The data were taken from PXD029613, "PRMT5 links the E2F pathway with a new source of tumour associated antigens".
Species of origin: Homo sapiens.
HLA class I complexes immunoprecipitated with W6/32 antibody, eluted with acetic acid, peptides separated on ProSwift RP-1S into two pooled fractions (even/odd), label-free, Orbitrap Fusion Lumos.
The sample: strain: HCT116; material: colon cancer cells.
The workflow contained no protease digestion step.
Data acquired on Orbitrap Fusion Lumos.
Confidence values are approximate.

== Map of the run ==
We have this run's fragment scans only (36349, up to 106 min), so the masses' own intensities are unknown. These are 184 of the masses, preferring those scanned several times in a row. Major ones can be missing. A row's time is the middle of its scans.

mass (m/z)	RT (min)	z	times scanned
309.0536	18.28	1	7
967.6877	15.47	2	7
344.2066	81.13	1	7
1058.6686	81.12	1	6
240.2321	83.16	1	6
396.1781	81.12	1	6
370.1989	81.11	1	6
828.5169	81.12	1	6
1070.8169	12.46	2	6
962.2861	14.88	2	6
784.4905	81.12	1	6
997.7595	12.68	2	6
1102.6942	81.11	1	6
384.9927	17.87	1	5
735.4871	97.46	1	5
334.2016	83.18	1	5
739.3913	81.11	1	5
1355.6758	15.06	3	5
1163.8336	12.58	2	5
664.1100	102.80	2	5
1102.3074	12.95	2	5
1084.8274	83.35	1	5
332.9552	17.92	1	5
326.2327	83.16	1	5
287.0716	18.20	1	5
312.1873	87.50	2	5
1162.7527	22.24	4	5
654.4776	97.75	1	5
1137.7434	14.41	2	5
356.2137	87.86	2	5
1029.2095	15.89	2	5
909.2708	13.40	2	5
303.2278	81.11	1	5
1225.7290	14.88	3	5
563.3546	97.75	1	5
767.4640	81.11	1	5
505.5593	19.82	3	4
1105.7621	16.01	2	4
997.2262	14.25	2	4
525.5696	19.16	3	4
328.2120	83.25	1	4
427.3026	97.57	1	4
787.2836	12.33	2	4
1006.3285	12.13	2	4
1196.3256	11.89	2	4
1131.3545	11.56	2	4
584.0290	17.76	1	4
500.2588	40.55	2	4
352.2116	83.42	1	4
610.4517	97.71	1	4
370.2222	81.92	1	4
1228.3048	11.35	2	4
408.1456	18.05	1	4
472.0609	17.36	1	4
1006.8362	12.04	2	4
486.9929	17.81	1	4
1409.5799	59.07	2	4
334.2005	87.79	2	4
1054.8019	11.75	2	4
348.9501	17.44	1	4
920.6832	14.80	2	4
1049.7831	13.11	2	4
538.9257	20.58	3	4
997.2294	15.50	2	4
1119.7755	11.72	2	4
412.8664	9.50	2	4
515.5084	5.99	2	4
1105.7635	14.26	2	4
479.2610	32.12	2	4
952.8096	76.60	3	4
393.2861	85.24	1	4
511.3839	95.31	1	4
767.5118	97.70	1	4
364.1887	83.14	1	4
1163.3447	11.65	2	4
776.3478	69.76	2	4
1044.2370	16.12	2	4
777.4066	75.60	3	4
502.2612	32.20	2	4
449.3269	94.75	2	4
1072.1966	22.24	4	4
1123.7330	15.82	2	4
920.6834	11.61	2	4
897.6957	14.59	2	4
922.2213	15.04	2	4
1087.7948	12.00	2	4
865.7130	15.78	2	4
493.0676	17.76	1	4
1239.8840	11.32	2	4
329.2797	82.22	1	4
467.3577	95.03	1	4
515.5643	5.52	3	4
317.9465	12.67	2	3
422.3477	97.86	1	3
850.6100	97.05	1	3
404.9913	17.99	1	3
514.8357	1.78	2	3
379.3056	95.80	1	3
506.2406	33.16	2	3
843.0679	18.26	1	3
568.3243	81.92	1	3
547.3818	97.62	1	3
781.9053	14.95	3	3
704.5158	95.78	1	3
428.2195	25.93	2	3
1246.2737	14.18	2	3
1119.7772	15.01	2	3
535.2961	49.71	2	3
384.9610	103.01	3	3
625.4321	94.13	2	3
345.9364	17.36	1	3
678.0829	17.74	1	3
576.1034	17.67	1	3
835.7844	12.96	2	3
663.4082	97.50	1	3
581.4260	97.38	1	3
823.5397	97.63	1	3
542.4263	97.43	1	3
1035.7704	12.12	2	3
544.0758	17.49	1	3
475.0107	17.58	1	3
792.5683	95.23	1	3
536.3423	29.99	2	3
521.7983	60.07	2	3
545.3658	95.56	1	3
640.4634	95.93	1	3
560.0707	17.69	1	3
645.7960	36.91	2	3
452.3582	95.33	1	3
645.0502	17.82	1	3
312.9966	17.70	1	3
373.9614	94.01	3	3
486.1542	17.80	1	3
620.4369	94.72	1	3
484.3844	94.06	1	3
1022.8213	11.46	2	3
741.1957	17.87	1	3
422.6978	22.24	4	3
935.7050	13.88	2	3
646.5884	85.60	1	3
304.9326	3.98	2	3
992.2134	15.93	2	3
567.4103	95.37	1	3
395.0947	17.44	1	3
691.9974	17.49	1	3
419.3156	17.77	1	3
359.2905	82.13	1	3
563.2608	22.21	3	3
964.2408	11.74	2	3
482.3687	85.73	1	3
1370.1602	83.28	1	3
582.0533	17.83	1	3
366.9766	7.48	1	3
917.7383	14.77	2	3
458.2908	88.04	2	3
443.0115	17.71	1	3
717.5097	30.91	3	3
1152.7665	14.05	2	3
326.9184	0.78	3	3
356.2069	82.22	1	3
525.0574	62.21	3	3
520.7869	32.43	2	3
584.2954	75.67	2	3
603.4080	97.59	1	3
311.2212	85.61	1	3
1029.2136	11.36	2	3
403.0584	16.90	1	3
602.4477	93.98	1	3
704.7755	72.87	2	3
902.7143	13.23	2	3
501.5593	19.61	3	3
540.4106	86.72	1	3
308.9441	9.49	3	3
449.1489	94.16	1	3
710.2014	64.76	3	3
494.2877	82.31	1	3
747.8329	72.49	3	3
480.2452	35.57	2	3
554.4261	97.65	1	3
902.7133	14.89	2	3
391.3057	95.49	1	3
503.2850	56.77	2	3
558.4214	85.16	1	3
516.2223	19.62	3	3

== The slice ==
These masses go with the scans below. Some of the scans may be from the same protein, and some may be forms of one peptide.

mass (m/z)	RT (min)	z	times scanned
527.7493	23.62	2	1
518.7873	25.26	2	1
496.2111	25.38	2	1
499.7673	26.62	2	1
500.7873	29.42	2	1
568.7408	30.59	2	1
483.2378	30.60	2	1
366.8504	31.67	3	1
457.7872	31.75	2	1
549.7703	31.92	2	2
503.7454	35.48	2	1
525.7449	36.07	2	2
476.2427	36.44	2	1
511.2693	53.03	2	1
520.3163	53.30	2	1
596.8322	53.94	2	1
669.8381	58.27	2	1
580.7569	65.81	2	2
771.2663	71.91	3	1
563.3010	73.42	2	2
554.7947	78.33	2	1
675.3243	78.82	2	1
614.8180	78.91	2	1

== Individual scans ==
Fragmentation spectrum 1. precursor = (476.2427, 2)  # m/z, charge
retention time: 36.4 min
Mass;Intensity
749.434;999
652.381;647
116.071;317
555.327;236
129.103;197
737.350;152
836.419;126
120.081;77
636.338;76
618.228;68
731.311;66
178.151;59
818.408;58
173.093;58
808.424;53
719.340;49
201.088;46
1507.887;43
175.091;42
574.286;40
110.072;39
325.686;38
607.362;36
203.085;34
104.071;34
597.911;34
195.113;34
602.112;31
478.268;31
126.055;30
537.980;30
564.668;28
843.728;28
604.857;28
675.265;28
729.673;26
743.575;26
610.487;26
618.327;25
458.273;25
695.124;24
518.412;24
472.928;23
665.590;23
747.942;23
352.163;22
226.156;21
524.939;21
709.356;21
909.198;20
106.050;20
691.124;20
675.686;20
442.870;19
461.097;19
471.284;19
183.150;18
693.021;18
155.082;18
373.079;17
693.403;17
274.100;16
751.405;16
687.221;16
Annotated peaks:
| m/z | ion |
|---|---|
| 116.07 | y1+ |
| 173.09 | a2+ |
| 201.09 | b2+ |
| 574.29 | b6+ |
| 709.36 | a7+ |
| 719.34 | b7-H2O+ |
| 737.35 | b7+ |
| 751.41 | y7+ |
| 808.42 | a8+ |
| 818.41 | b8-H2O+ |
| 836.42 | b8+ |
First choice: AEGTKSYVP (95%)
Protein: Kinesin heavy chain isoform 5A (KIF5A, Q12840)

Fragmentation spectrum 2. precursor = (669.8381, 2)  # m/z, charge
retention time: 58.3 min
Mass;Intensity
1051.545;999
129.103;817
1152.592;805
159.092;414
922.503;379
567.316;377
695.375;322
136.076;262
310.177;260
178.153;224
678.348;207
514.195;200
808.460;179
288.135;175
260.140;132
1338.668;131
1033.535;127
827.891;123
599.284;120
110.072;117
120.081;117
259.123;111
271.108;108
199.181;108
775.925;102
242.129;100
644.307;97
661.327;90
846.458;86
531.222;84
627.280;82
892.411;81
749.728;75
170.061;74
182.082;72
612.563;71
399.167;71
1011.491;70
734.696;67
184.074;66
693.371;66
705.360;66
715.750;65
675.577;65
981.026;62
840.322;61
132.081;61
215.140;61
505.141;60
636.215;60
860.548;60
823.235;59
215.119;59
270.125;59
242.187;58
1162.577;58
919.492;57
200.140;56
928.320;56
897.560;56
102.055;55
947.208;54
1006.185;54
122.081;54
Annotated peaks:
| m/z | ion |
|---|---|
| 102.06 | immonium E |
| 136.08 | immonium Y |
| 159.09 | immonium W |
| 182.08 | y1+ |
| 242.19 | internal-IK |
| 260.14 | a2+ |
| 270.13 | b2-H2O+ |
| 288.14 | b2+ |
| 310.18 | y2+ |
| 399.17 | b3-H2O+ |
| 514.20 | b4-NH3+ |
| 531.22 | b4+ |
| 567.32 | y5+ |
| 627.28 | b5-NH3+ |
| 644.31 | b5+ |
| 661.33 | precursor-NH3++ |
| 678.35 | y6-NH3+ |
| 695.38 | y6+ |
| 808.46 | y7+ |
| 922.50 | y8+ |
| 1011.49 | b9-H2O+ |
| 1033.54 | y9-H2O+ |
| 1051.55 | y9+ |
| 1152.59 | y10+ |
| 1338.67 | precursor+ |
First choice: WTENIQGSIKY (99%)
Protein: DNA topoisomerase 1 (TOP1, P11387)

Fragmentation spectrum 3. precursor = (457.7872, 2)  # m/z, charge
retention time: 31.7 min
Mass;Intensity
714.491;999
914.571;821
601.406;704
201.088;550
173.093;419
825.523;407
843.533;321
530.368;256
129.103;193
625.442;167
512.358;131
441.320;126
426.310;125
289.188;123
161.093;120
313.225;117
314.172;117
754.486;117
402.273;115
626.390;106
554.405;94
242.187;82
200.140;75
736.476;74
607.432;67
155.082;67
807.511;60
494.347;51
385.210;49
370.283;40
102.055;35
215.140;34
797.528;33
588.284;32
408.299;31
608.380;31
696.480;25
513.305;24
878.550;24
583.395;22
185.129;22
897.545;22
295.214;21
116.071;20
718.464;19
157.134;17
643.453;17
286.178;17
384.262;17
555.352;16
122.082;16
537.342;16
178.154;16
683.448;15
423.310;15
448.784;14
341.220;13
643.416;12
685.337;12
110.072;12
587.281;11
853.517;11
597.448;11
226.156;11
Annotated peaks:
| m/z | ion |
|---|---|
| 102.06 | immonium E |
| 157.13 | internal-IA-CO |
| 161.09 | y2+ |
| 173.09 | a2+ |
| 185.13 | internal-IA |
| 200.14 | internal-AK |
| 201.09 | b2+ |
| 242.19 | internal-KL |
| 286.18 | a3+ |
| 289.19 | y3+ |
| 313.23 | internal-IAK |
| 314.17 | b3+ |
| 370.28 | internal-KLK |
| 384.26 | y4-H2O+ |
| 385.21 | b4+ |
| 402.27 | y4+ |
| 426.31 | internal-IAKL |
| 441.32 | internal-AKLK |
| 448.78 | precursor-H2O++ |
| 513.31 | b5+ |
| 530.37 | y5+ |
| 601.41 | y6+ |
| 608.38 | b6-H2O+ |
| 626.39 | b6+ |
| 714.49 | y7+ |
| 736.48 | b7-H2O+ |
| 754.49 | b7+ |
| 797.53 | a8+ |
| 807.51 | b8-H2O+ |
| 825.52 | b8+ |
| 843.53 | y8+ |
| 914.57 | precursor+ |
First choice: AEIAKLKAA (99%)
Protein: Kinesin-like protein KIF14 (KIF14, Q15058)

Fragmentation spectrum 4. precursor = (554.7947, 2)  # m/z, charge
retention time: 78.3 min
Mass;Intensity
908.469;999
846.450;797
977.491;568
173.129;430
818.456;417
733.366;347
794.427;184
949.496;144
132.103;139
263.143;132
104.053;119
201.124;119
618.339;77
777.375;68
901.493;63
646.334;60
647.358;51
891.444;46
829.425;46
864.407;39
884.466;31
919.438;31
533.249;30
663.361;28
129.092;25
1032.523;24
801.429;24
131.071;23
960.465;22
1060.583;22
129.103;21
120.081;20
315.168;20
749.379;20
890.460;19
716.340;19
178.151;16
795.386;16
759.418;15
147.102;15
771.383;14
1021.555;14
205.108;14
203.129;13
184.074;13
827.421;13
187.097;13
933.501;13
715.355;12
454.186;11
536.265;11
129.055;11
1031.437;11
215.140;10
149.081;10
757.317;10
Annotated peaks:
| m/z | ion |
|---|---|
| 104.05 | immonium M |
| 120.08 | immonium F |
| 132.10 | y1+ |
| 173.13 | a2+ |
| 201.12 | b2+ |
| 263.14 | y2+ |
| 315.17 | b3+ |
| 533.25 | internal-NFRD |
| 618.34 | b5+ |
| 647.36 | y5+ |
| 715.36 | b6-H2O+ |
| 716.34 | b6-NH3+ |
| 733.37 | b6+ |
| 794.43 | y6+ |
| 818.46 | a7+ |
| 829.43 | b7-NH3+ |
| 846.45 | b7+ |
| 890.46 | y7-H2O+ |
| 891.44 | y7-NH3+ |
| 908.47 | y7+ |
| 949.50 | a8+ |
| 960.47 | b8-NH3+ |
| 977.49 | b8+ |
| 1021.56 | y8+ |
First choice: SLNFRDIML (99%)
Protein: Fatty acid synthase (FASN, P49327)

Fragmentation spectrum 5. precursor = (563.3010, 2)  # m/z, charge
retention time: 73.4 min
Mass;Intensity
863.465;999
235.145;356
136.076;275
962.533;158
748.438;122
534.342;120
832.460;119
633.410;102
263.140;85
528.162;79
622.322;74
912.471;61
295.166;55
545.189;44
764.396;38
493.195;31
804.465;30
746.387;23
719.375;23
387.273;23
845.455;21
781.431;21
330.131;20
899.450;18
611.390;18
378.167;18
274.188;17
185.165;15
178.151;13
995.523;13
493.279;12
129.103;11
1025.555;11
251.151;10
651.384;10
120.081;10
Annotated peaks:
| m/z | ion |
|---|---|
| 120.08 | immonium F |
| 136.08 | immonium Y |
| 235.15 | a2+ |
| 263.14 | b2+ |
| 274.19 | y2+ |
| 330.13 | internal-VDD |
| 378.17 | b3+ |
| 387.27 | y3+ |
| 493.20 | b4+ |
| 534.34 | y4+ |
| 633.41 | y5+ |
| 748.44 | y6+ |
| 845.46 | y7-H2O+ |
| 863.47 | y7+ |
| 962.53 | y8+ |
First choice: YVDDVFLRV (99%)
Protein: Phospholipid-transporting ATPase ABCA7 (ABCA7, Q8IZY2)

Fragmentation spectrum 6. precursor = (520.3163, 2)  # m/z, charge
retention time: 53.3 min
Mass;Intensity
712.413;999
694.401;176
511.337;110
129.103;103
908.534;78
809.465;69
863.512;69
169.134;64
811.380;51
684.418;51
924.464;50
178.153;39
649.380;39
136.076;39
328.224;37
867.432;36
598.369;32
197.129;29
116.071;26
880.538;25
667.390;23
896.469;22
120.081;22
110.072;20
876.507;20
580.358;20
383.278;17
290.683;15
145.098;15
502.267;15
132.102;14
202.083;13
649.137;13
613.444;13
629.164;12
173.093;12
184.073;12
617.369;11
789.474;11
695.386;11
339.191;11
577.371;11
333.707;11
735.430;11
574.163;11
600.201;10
Annotated peaks:
| m/z | ion |
|---|---|
| 132.10 | y1+ |
| 169.13 | internal-PV-CO |
| 184.07 | internal-SN-H2O |
| 197.13 | internal-PV |
| 202.08 | internal-SN |
| 290.68 | b5-H2O++ |
| 328.22 | y3+ |
| 383.28 | b3+ |
| 511.34 | b4+ |
| 580.36 | b5-H2O+ |
| 598.37 | b5+ |
| 684.42 | a6+ |
| 694.40 | b6-H2O+ |
| 695.39 | b6-NH3+ |
| 712.41 | b6+ |
| 809.47 | b7+ |
| 880.54 | a8+ |
| 908.53 | b8+ |
First choice: RLLQSNPVL (99%)
Protein: Unconventional myosin-Ic (MYO1C, O00159)

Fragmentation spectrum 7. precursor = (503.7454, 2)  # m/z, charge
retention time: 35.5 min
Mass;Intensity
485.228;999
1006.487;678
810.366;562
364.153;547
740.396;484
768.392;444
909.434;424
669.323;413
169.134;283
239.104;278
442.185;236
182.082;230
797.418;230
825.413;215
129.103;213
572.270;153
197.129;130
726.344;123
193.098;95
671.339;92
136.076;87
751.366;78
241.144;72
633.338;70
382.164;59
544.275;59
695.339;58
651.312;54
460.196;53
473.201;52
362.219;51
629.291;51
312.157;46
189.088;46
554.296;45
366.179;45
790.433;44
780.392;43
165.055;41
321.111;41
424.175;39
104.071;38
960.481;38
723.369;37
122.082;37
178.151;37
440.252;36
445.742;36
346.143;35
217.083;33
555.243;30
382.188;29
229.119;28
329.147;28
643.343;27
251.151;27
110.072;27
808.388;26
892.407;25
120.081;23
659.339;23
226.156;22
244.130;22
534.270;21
Annotated peaks:
| m/z | ion |
|---|---|
| 136.08 | immonium Y |
| 169.13 | a2+ |
| 182.08 | y1+ |
| 197.13 | b2+ |
| 239.10 | y2+ |
| 312.16 | b3+ |
| 329.15 | internal-NDV |
| 440.25 | b4+ |
| 473.20 | internal-DKND |
| 554.30 | b5+ |
| 651.31 | b6-H2O+ |
| 669.32 | b6+ |
| 695.34 | y6+ |
| 740.40 | a7+ |
| 751.37 | b7-NH3+ |
| 768.39 | b7+ |
| 797.42 | a8+ |
| 808.39 | b8-NH3+ |
| 810.37 | y7+ |
| 825.41 | b8+ |
| 892.41 | y8-NH3+ |
| 909.43 | y8+ |
| 1006.49 | precursor+ |
First choice: PVDKNDVGY (99%)
Protein: Histone PARylation factor 1 (HPF1, Q9NWY4)

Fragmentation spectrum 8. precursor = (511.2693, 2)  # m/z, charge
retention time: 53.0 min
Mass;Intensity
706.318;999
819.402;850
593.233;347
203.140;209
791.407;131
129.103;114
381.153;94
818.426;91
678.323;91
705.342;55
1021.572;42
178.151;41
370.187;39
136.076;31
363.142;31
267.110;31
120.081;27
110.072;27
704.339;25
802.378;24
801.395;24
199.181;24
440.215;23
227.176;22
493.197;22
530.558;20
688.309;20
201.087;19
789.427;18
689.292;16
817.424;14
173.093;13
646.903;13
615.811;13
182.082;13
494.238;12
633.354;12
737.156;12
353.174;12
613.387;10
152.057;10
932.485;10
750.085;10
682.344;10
Annotated peaks:
| m/z | ion |
|---|---|
| 110.07 | immonium H |
| 199.18 | internal-II-CO |
| 203.14 | y2+ |
| 227.18 | internal-II |
| 267.11 | b2+ |
| 363.14 | b3-H2O+ |
| 381.15 | b3+ |
| 440.22 | internal-NPDI |
| 593.23 | b5+ |
| 678.32 | a6+ |
| 688.31 | b6-H2O+ |
| 689.29 | b6-NH3+ |
| 706.32 | b6+ |
| 791.41 | a7+ |
| 801.40 | b7-H2O+ |
| 802.38 | b7-NH3+ |
| 819.40 | b7+ |
| 932.49 | b8+ |
First choice: HENPDIIIA (99%)
Protein: ATP-dependent RNA helicase DDX54 (DDX54, Q8TDD1)

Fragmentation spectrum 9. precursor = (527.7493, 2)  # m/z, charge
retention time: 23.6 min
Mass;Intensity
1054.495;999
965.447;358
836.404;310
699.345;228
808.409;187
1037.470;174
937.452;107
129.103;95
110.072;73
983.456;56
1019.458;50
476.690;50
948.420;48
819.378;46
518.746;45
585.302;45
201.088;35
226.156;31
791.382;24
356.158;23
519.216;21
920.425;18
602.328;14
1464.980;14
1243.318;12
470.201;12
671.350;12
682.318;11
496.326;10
Annotated peaks:
| m/z | ion |
|---|---|
| 110.07 | immonium H |
| 201.09 | y2-H2O+ |
| 356.16 | y3+ |
| 470.20 | y4+ |
| 518.75 | precursor-H2O++ |
| 585.30 | b5+ |
| 671.35 | a6+ |
| 682.32 | b6-NH3+ |
| 699.35 | b6+ |
| 808.41 | a7+ |
| 819.38 | b7-NH3+ |
| 836.40 | b7+ |
| 937.45 | a8+ |
| 948.42 | b8-NH3+ |
| 965.45 | b8+ |
| 1054.50 | precursor+ |
First choice: REIGENHEA (99%)
Protein: Spatacsin (SPG11, Q96JI7)

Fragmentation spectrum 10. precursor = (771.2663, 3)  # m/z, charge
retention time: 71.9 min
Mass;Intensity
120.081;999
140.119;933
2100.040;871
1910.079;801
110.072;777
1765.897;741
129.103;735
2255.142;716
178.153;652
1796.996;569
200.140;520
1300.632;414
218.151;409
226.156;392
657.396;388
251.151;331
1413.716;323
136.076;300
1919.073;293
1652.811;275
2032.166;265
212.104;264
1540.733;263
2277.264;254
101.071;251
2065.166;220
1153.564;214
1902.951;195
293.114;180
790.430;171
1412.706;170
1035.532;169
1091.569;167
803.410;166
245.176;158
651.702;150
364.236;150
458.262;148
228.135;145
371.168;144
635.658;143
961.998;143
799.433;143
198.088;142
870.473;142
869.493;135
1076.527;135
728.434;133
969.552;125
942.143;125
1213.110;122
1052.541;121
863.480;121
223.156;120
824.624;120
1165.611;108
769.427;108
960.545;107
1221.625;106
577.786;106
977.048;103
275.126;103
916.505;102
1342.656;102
Annotated peaks: -
First choice: no peptide assigned

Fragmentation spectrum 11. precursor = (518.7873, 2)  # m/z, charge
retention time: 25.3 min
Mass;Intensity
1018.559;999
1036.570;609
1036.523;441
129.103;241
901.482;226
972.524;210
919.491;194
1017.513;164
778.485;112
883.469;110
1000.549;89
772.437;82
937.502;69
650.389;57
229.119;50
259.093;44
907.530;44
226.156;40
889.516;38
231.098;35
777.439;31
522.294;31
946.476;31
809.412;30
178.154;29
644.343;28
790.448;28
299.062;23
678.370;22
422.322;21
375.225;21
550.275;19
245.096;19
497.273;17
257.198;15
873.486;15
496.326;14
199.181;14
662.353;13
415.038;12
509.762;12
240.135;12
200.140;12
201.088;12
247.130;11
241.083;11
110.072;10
Annotated peaks:
| m/z | ion |
|---|---|
| 229.12 | y2-H2O+ |
| 231.10 | a2+ |
| 241.08 | b2-H2O+ |
| 247.13 | y2+ |
| 259.09 | b2+ |
| 375.23 | y3+ |
| 497.27 | b4-H2O+ |
| 522.29 | y4+ |
| 644.34 | b5-H2O+ |
| 650.39 | y5+ |
| 662.35 | b5+ |
| 772.44 | b6-H2O+ |
| 778.49 | y6+ |
| 790.45 | b6+ |
| 889.52 | y7-H2O+ |
| 901.48 | b7-H2O+ |
| 907.53 | y7+ |
| 919.49 | b7+ |
| 1036.57 | precursor+ |
First choice: EEKKFKEV (99%)
Protein: DnaJ homolog subfamily C member 7 (DNAJC7, Q99615)

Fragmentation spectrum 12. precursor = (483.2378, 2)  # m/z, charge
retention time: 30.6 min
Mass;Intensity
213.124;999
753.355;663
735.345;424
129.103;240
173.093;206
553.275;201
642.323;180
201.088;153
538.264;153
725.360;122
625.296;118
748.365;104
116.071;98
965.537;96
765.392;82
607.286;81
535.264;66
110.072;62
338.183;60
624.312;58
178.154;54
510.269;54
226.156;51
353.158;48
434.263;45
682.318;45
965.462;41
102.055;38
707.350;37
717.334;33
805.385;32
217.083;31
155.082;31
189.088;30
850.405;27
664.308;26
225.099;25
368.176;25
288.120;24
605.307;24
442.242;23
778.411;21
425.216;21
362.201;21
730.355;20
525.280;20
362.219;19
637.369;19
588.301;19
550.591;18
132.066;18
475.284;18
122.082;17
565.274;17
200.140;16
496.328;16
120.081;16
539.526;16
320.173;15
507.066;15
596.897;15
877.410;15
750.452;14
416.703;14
Annotated peaks:
| m/z | ion |
|---|---|
| 102.06 | immonium E |
| 110.07 | immonium H |
| 116.07 | y1+ |
| 173.09 | a2+ |
| 189.09 | internal-ES-CO |
| 201.09 | b2+ |
| 213.12 | y2+ |
| 217.08 | internal-ES |
| 225.10 | internal-HS |
| 288.12 | b3+ |
| 320.17 | internal-SLH-H2O |
| 338.18 | internal-SLH |
| 353.16 | internal-HSQ |
| 368.18 | b7-H2O++ |
| 416.70 | b8-H2O++ |
| 425.22 | internal-SLHS |
| 510.27 | a5+ |
| 538.26 | b5+ |
| 565.27 | y5+ |
| 607.29 | b6-H2O+ |
| 625.30 | b6+ |
| 725.36 | a7+ |
| 735.35 | b7-H2O+ |
| 748.37 | y7-NH3+ |
| 753.36 | b7+ |
| 765.39 | y7+ |
| 850.41 | b8+ |
| 877.41 | y8-NH3+ |
First choice: AESLHSQPP (99%)
Protein: Suppressor of cytokine signaling 7 (SOCS7, O14512)

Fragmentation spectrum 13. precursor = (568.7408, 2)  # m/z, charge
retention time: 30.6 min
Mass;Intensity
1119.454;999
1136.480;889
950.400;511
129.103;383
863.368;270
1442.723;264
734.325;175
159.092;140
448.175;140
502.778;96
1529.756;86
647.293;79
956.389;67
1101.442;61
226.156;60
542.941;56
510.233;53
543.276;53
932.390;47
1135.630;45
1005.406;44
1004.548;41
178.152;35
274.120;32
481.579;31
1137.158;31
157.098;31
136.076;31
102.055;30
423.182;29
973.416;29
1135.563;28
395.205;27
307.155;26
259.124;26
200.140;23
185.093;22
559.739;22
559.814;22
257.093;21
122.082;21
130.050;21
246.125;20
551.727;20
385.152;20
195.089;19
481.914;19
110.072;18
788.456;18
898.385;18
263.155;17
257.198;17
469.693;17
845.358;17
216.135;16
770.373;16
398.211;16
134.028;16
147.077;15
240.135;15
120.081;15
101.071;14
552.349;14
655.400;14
Annotated peaks:
| m/z | ion |
|---|---|
| 102.06 | immonium E |
| 110.07 | immonium H |
| 136.08 | immonium Y |
| 159.09 | immonium W |
| 246.13 | a2+ |
| 274.12 | b2+ |
| 385.15 | b3-H2O+ |
| 395.21 | y3+ |
| 423.18 | y7-H2O++ |
| 469.69 | b8-NH3++ |
| 510.23 | y4+ |
| 559.74 | precursor-H2O++ |
| 647.29 | y5+ |
| 734.33 | y6+ |
| 845.36 | y7-H2O+ |
| 863.37 | y7+ |
| 898.39 | b7+ |
| 932.39 | y8-H2O+ |
| 950.40 | y8+ |
| 1136.48 | precursor+ |
First choice: WSESHDRGY (99%)
Protein: snRNA-activating protein complex subunit 3 (SNAPC3, Q92966)

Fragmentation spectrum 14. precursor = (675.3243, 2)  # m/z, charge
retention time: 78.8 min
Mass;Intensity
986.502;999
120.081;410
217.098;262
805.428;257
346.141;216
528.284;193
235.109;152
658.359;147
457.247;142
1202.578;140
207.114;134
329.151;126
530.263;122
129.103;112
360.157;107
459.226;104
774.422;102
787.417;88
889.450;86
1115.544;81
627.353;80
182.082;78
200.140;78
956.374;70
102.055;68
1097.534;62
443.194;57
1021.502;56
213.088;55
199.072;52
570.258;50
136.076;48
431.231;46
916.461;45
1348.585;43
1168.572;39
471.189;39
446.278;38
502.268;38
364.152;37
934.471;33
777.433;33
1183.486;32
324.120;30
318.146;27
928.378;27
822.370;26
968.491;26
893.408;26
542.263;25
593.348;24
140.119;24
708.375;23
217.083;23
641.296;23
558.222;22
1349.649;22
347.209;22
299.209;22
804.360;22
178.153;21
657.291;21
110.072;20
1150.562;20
Annotated peaks:
| m/z | ion |
|---|---|
| 102.06 | immonium E |
| 120.08 | immonium F |
| 136.08 | immonium Y |
| 182.08 | y1+ |
| 199.07 | internal-SE-H2O |
| 200.14 | internal-AK |
| 207.11 | a2+ |
| 213.09 | internal-PD |
| 217.08 | internal-SE |
| 217.10 | b2-H2O+ |
| 235.11 | b2+ |
| 299.21 | internal-VAK |
| 329.15 | y2+ |
| 346.14 | b3-H2O+ |
| 347.21 | internal-AKF |
| 360.16 | internal-PDF |
| 364.15 | b3+ |
| 443.19 | b4-H2O+ |
| 446.28 | internal-FVAK |
| 457.25 | y3+ |
| 459.23 | internal-PDFV |
| 528.28 | y4+ |
| 530.26 | internal-PDFVA |
| 558.22 | b5-H2O+ |
| 627.35 | y5+ |
| 658.36 | internal-PDFVAK |
| 774.42 | y6+ |
| 804.36 | b7-H2O+ |
| 822.37 | b7+ |
| 889.45 | y7+ |
| 893.41 | b8+ |
| 968.49 | y8-H2O+ |
| 986.50 | y8+ |
| 1021.50 | b9+ |
| 1097.53 | y9-H2O+ |
| 1115.54 | y9+ |
| 1150.56 | b10-H2O+ |
| 1168.57 | b10+ |
| 1202.58 | y10+ |
| 1349.65 | precursor+ |
First choice: FSEPDFVAKFY (99%)
Protein: Uncharacterized protein C14orf119 (C14orf119, Q9NWQ9)

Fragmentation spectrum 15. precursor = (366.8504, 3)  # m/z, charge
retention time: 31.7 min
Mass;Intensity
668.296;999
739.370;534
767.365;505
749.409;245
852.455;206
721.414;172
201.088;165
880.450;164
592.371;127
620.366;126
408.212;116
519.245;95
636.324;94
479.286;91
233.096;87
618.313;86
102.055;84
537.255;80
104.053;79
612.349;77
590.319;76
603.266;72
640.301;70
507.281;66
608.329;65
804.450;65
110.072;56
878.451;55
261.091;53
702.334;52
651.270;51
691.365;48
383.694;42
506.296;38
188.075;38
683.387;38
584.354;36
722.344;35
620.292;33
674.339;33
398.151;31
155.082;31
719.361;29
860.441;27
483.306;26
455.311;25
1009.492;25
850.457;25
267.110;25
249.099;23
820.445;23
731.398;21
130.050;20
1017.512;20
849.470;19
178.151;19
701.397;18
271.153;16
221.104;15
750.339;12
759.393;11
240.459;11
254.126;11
Annotated peaks:
| m/z | ion |
|---|---|
| 102.06 | immonium E |
| 104.05 | immonium M |
| 110.07 | immonium H |
| 201.09 | y2-H2O+ |
| 233.10 | a2+ |
| 249.10 | internal-EH-H2O |
| 261.09 | b2+ |
| 267.11 | internal-EH |
| 271.15 | internal-NR |
| 398.15 | b3+ |
| 408.21 | internal-HNR |
| 483.31 | internal-NRVL |
| 507.28 | internal-HNRV |
| 537.26 | internal-EHNR |
| 640.30 | a5+ |
| 651.27 | b5-NH3+ |
| 668.30 | b5+ |
| 683.39 | y6-H2O+ |
| 701.40 | y6+ |
| 739.37 | a6+ |
| 750.34 | b6-NH3+ |
| 767.37 | b6+ |
| 820.45 | y7-H2O+ |
| 852.46 | a7+ |
| 880.45 | b7+ |
| 1009.49 | b8+ |
First choice: MEHNRVLEA (99%)
Protein: Fatty acid synthase (FASN, P49327)

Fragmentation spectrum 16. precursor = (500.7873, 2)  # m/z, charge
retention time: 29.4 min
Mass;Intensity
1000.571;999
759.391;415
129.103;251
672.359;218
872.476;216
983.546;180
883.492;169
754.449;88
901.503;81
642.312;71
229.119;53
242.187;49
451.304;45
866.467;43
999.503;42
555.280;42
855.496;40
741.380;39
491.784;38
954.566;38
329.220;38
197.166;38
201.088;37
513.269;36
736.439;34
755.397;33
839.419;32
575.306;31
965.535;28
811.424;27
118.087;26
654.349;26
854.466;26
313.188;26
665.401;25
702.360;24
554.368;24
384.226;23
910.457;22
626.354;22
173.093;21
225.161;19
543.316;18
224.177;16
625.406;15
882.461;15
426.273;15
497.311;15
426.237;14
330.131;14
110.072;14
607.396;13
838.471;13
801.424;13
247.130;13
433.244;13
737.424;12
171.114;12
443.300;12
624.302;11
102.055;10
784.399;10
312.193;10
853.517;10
Annotated peaks:
| m/z | ion |
|---|---|
| 102.06 | immonium E |
| 118.09 | y1+ |
| 173.09 | internal-AE-CO |
| 201.09 | internal-AE |
| 224.18 | b2-H2O+ |
| 225.16 | b2-NH3+ |
| 229.12 | y2-H2O+ |
| 242.19 | b2+ |
| 247.13 | y2+ |
| 312.19 | b3-NH3+ |
| 313.19 | internal-SPK |
| 329.22 | b3+ |
| 330.13 | internal-AEE |
| 384.23 | internal-SPKA |
| 426.24 | internal-PKAE |
| 426.27 | b4+ |
| 433.24 | b8-H2O++ |
| 491.78 | precursor-H2O++ |
| 554.37 | b5+ |
| 555.28 | internal-PKAEE |
| 575.31 | y5+ |
| 607.40 | b6-H2O+ |
| 625.41 | b6+ |
| 654.35 | y6-H2O+ |
| 672.36 | y6+ |
| 736.44 | b7-H2O+ |
| 737.42 | b7-NH3+ |
| 741.38 | y7-H2O+ |
| 754.45 | b7+ |
| 759.39 | y7+ |
| 854.47 | y8-H2O+ |
| 855.50 | a8+ |
| 866.47 | b8-NH3+ |
| 872.48 | y8+ |
| 883.49 | b8+ |
| 1000.57 | precursor+ |
First choice: KLSPKAEEV (99%)
Protein: DNA topoisomerase 1 (TOP1, P11387)

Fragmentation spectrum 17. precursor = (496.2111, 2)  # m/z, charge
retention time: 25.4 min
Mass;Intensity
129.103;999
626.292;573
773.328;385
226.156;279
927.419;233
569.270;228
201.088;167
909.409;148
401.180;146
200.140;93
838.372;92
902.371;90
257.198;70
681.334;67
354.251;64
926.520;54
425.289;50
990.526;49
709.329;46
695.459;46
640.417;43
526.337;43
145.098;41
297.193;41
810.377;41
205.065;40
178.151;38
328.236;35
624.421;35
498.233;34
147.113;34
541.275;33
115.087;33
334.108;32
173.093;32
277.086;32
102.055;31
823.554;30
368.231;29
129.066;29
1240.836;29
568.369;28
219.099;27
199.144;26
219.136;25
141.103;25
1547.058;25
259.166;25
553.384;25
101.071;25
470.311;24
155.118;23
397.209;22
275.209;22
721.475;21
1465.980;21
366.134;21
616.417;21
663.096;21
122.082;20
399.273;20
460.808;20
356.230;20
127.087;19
Annotated peaks:
| m/z | ion |
|---|---|
| 102.06 | immonium E |
| 201.09 | y2-H2O+ |
| 219.10 | y2+ |
| 334.11 | internal-GM[+15.9949]E |
| 366.13 | y3+ |
| 401.18 | b3+ |
| 498.23 | b4+ |
| 541.28 | a5+ |
| 569.27 | b5+ |
| 626.29 | b6+ |
| 709.33 | b7-CH4SO+ |
| 773.33 | b7+ |
| 838.37 | b8-CH4SO+ |
| 902.37 | b8+ |
First choice: REDPAGM[+15.9949]EA (99%)
Protein: SH2 domain-containing protein 3A (SH2D3A, Q9BRG2)

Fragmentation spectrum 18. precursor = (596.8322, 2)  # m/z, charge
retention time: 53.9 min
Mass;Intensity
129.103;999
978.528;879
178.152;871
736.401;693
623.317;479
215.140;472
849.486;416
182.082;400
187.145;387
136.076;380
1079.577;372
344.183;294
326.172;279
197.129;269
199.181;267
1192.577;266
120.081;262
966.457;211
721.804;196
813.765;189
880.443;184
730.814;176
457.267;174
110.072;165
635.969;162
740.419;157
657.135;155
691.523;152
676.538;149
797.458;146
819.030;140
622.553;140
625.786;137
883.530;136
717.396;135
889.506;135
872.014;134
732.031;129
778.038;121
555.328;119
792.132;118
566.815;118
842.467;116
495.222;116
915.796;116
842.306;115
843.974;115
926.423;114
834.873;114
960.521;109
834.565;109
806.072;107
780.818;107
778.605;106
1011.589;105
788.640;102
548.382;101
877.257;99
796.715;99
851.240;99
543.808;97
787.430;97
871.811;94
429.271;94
Annotated peaks:
| m/z | ion |
|---|---|
| 136.08 | immonium Y |
| 182.08 | y1+ |
| 187.15 | a2+ |
| 197.13 | b2-H2O+ |
| 215.14 | b2+ |
| 326.17 | b3-H2O+ |
| 344.18 | b3+ |
| 429.27 | a4+ |
| 457.27 | b4+ |
| 495.22 | y4+ |
| 623.32 | y5+ |
| 736.40 | y6+ |
| 849.49 | y7+ |
| 883.53 | b8+ |
| 960.52 | y8-H2O+ |
| 978.53 | y8+ |
| 1011.59 | b9+ |
| 1079.58 | y9+ |
First choice: LTELLKQGQY (99%)
Protein: ATP synthase F(1) complex subunit alpha, mitochondrial (ATP5F1A, P25705)

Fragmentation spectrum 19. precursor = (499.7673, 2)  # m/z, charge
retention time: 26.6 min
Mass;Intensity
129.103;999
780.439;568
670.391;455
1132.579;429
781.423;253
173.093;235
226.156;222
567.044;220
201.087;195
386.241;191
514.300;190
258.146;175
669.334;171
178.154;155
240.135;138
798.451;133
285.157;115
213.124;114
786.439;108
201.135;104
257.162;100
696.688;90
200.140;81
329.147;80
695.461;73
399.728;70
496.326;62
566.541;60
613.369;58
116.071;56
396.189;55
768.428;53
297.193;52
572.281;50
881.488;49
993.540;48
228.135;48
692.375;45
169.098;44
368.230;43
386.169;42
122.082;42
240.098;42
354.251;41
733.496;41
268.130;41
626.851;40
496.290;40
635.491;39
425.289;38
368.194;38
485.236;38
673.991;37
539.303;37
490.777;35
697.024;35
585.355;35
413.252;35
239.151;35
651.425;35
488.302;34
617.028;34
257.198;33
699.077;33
Annotated peaks:
| m/z | ion |
|---|---|
| 173.09 | a2+ |
| 201.09 | b2+ |
| 240.14 | y3-H2O+ |
| 258.15 | y3+ |
| 285.16 | internal-QGV |
| 297.19 | internal-KPA |
| 329.15 | b3+ |
| 368.23 | y4-H2O+ |
| 386.17 | b4+ |
| 386.24 | y4+ |
| 399.73 | y8++ |
| 413.25 | internal-GVQK |
| 485.24 | b5+ |
| 514.30 | y5+ |
| 613.37 | y6+ |
| 670.39 | y7+ |
| 781.42 | y8-NH3+ |
| 798.45 | y8+ |
First choice: AEQGVQKPAA (99%)
Protein: Calcineurin-binding protein cabin-1 (CABIN1, Q9Y6J0)

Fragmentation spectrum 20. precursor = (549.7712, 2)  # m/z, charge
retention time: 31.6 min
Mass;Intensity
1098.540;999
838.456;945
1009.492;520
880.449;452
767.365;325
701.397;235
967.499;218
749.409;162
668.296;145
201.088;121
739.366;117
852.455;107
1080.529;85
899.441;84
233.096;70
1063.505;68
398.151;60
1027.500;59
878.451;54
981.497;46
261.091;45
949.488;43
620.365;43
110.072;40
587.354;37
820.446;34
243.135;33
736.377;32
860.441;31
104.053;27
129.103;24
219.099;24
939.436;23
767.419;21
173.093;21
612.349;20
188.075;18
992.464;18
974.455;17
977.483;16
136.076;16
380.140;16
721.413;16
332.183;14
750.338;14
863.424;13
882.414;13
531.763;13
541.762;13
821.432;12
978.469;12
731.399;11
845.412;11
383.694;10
The same neutral mass as scan 15, at another charge and at about the same time. Recurring here: that scan's b2+, b3+, b5+, b6+, b7+, b8+ and y6+.
Annotated peaks:
| m/z | ion |
|---|---|
| 104.05 | immonium M |
| 110.07 | immonium H |
| 201.09 | y2-H2O+ |
| 219.10 | y2+ |
| 233.10 | a2+ |
| 243.14 | internal-LE |
| 261.09 | b2+ |
| 332.18 | y3+ |
| 380.14 | b3-H2O+ |
| 398.15 | b3+ |
| 587.35 | y5+ |
| 668.30 | b5+ |
| 701.40 | y6+ |
| 739.37 | a6+ |
| 750.34 | b6-NH3+ |
| 767.37 | b6+ |
| 820.45 | y7-H2O+ |
| 821.43 | y7-NH3+ |
| 838.46 | y7+ |
| 852.46 | a7+ |
| 863.42 | b7-NH3+ |
| 880.45 | b7+ |
| 949.49 | y8-H2O+ |
| 967.50 | y8+ |
| 981.50 | a8+ |
| 992.46 | b8-NH3+ |
| 1009.49 | b8+ |
| 1098.54 | precursor+ |
First choice: MEHNRVLEA (99%)
Protein: Fatty acid synthase (FASN, P49327)

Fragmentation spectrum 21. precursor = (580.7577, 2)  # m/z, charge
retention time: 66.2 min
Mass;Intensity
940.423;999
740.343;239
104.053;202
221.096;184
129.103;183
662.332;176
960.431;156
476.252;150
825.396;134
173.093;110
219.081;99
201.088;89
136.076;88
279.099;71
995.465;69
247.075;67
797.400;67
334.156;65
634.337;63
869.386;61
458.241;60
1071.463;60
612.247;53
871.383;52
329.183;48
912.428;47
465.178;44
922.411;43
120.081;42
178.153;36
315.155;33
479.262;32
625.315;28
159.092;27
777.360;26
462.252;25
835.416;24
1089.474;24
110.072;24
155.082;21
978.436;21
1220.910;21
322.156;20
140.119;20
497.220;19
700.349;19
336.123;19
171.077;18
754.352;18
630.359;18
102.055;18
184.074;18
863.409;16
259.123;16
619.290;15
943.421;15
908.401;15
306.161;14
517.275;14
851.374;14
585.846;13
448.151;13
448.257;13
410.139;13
Annotated peaks:
| m/z | ion |
|---|---|
| 102.06 | immonium E |
| 104.05 | immonium M |
| 120.08 | immonium F |
| 136.08 | immonium Y |
| 159.09 | immonium W |
| 173.09 | a2+ |
| 201.09 | b2+ |
| 219.08 | internal-DM-CO |
| 221.10 | y2+ |
| 247.08 | internal-DM |
| 279.10 | internal-YD |
| 306.16 | internal-FW-CO |
| 329.18 | b3+ |
| 334.16 | internal-FW |
| 336.12 | y3+ |
| 410.14 | internal-YDM |
| 448.26 | a4+ |
| 458.24 | b4-H2O+ |
| 462.25 | internal-KFW |
| 465.18 | internal-WYD |
| 476.25 | b4+ |
| 497.22 | internal-FWY |
| 612.25 | internal-FWYD |
| 625.32 | internal-KFWY |
| 634.34 | a5+ |
| 662.33 | b5+ |
| 797.40 | a6+ |
| 825.40 | b6+ |
| 912.43 | a7+ |
| 922.41 | b7-H2O+ |
| 940.42 | b7+ |
| 960.43 | y7+ |
| 1071.46 | b8+ |
| 1089.47 | y8+ |
First choice: AEKFWYDMA (99%)
Protein: Microtubule-actin cross-linking factor 1, isoforms 1/2/3/4/5 (MACF1, Q9UPN3)

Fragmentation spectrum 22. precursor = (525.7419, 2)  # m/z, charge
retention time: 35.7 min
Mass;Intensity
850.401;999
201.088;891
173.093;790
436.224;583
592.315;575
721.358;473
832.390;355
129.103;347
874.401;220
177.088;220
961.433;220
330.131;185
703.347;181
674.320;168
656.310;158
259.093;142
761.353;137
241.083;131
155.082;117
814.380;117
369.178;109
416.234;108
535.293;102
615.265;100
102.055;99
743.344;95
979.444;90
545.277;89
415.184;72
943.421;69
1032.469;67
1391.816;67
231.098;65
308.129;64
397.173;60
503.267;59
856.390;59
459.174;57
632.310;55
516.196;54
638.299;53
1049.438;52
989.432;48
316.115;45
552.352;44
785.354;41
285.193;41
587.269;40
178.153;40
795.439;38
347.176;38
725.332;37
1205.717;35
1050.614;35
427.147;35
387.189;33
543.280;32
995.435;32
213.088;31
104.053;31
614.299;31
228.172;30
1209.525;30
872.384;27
Annotated peaks:
| m/z | ion |
|---|---|
| 102.06 | immonium E |
| 104.05 | immonium M |
| 173.09 | a2+ |
| 177.09 | y2+ |
| 201.09 | b2+ |
| 228.17 | internal-VK |
| 231.10 | internal-EE-CO |
| 241.08 | internal-EE-H2O |
| 259.09 | internal-EE |
| 285.19 | internal-GVK |
| 308.13 | y3+ |
| 316.12 | internal-EEG |
| 330.13 | b3+ |
| 347.18 | internal-KMS |
| 415.18 | internal-EEGV |
| 416.23 | internal-GVKM |
| 436.22 | y4+ |
| 459.17 | b4+ |
| 516.20 | b5+ |
| 535.29 | y5+ |
| 587.27 | a6+ |
| 592.32 | y6+ |
| 615.27 | b6+ |
| 703.35 | y7-H2O+ |
| 721.36 | y7+ |
| 832.39 | y8-H2O+ |
| 850.40 | y8+ |
| 856.39 | b8-H2O+ |
| 874.40 | b8+ |
| 943.42 | b9-H2O+ |
| 961.43 | b9+ |
| 979.44 | y9+ |
First choice: AEEEGVKMSA (99%)
Protein: Zinc finger protein 518A (ZNF518A, Q6AHZ1)

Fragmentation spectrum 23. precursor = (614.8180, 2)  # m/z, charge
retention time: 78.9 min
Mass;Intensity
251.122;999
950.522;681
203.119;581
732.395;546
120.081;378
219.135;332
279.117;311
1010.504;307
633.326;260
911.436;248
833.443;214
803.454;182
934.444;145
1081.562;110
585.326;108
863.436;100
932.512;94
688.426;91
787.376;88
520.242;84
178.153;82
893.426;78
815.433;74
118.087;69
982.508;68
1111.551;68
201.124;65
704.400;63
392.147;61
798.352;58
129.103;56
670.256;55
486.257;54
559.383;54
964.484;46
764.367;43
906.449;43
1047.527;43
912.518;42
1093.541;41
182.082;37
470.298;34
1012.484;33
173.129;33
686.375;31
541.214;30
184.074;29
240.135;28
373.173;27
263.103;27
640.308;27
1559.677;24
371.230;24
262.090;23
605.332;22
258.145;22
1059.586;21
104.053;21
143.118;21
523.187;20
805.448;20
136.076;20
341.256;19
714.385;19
Annotated peaks:
| m/z | ion |
|---|---|
| 104.05 | immonium M |
| 118.09 | y1+ |
| 120.08 | immonium F |
| 201.12 | y2-H2O+ |
| 219.14 | y2+ |
| 240.14 | internal-EK-H2O |
| 251.12 | a2+ |
| 258.15 | internal-EK |
| 263.10 | internal-FD |
| 279.12 | b2+ |
| 341.26 | internal-KLV |
| 371.23 | internal-EKL |
| 373.17 | internal-DEK |
| 392.15 | internal-FDE |
| 470.30 | internal-EKLV |
| 486.26 | internal-DEKL |
| 520.24 | internal-FDEK |
| 523.19 | internal-MFDE |
| 541.21 | b4+ |
| 559.38 | y5+ |
| 670.26 | b5+ |
| 688.43 | y6+ |
| 798.35 | b6+ |
| 803.45 | y7+ |
| 893.43 | b7-H2O+ |
| 911.44 | b7+ |
| 932.51 | y8-H2O+ |
| 950.52 | y8+ |
| 982.51 | a8+ |
| 1010.50 | b8+ |
| 1081.56 | y9+ |
| 1093.54 | b9-H2O+ |
| 1111.55 | b9+ |
First choice: FMFDEKLVTV (99%)
Protein: Serine/threonine-protein phosphatase 6 catalytic subunit (PPP6C, O00743)

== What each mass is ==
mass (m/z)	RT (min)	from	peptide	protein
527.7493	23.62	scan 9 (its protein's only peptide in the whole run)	REIGENHEA	SPG11 (rests on one peptide)
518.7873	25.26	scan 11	EEKKFKEV	DNAJC7
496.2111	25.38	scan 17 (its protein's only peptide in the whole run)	REDPAGM[+15.9949]EA	SH2D3A (rests on one peptide)
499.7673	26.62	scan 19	AEQGVQKPAA	CABIN1
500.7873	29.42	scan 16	KLSPKAEEV	TOP1
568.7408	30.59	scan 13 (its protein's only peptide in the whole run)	WSESHDRGY	SNAPC3 (rests on one peptide)
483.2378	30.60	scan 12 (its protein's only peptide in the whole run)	AESLHSQPP	SOCS7 (rests on one peptide)
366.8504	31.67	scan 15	MEHNRVLEA	FASN
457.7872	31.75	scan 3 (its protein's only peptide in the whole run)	AEIAKLKAA	KIF14 (rests on one peptide)
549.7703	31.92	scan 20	MEHNRVLEA	FASN
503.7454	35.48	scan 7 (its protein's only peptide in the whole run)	PVDKNDVGY	HPF1 (rests on one peptide)
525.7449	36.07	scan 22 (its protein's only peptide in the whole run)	AEEEGVKMSA	ZNF518A (rests on one peptide)
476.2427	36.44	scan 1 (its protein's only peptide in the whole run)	AEGTKSYVP	KIF5A (rests on one peptide)
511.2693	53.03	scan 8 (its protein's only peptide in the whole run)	HENPDIIIA	DDX54 (rests on one peptide)
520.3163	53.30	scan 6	RLLQSNPVL	MYO1C
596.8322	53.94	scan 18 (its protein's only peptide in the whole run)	LTELLKQGQY	ATP5F1A (rests on one peptide)
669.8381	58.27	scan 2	WTENIQGSIKY	TOP1
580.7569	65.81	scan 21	AEKFWYDMA	MACF1
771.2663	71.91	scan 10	unlabelled	-
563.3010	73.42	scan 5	YVDDVFLRV	ABCA7
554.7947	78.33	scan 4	SLNFRDIML	FASN
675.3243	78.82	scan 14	FSEPDFVAKFY	C14orf119
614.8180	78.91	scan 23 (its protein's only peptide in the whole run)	FMFDEKLVTV	PPP6C (rests on one peptide)

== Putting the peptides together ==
- Scans 2 and 16: 2 peptides of DNA topoisomerase 1 (TOP1, P11387). These scans cover residues 248-256 and 416-426 of its 765 residues.
- Scans 4, 15 and 20: 2 peptides of Fatty acid synthase (FASN, P49327). These scans cover residues 1570-1578 and 2378-2386 of its 2511 residues.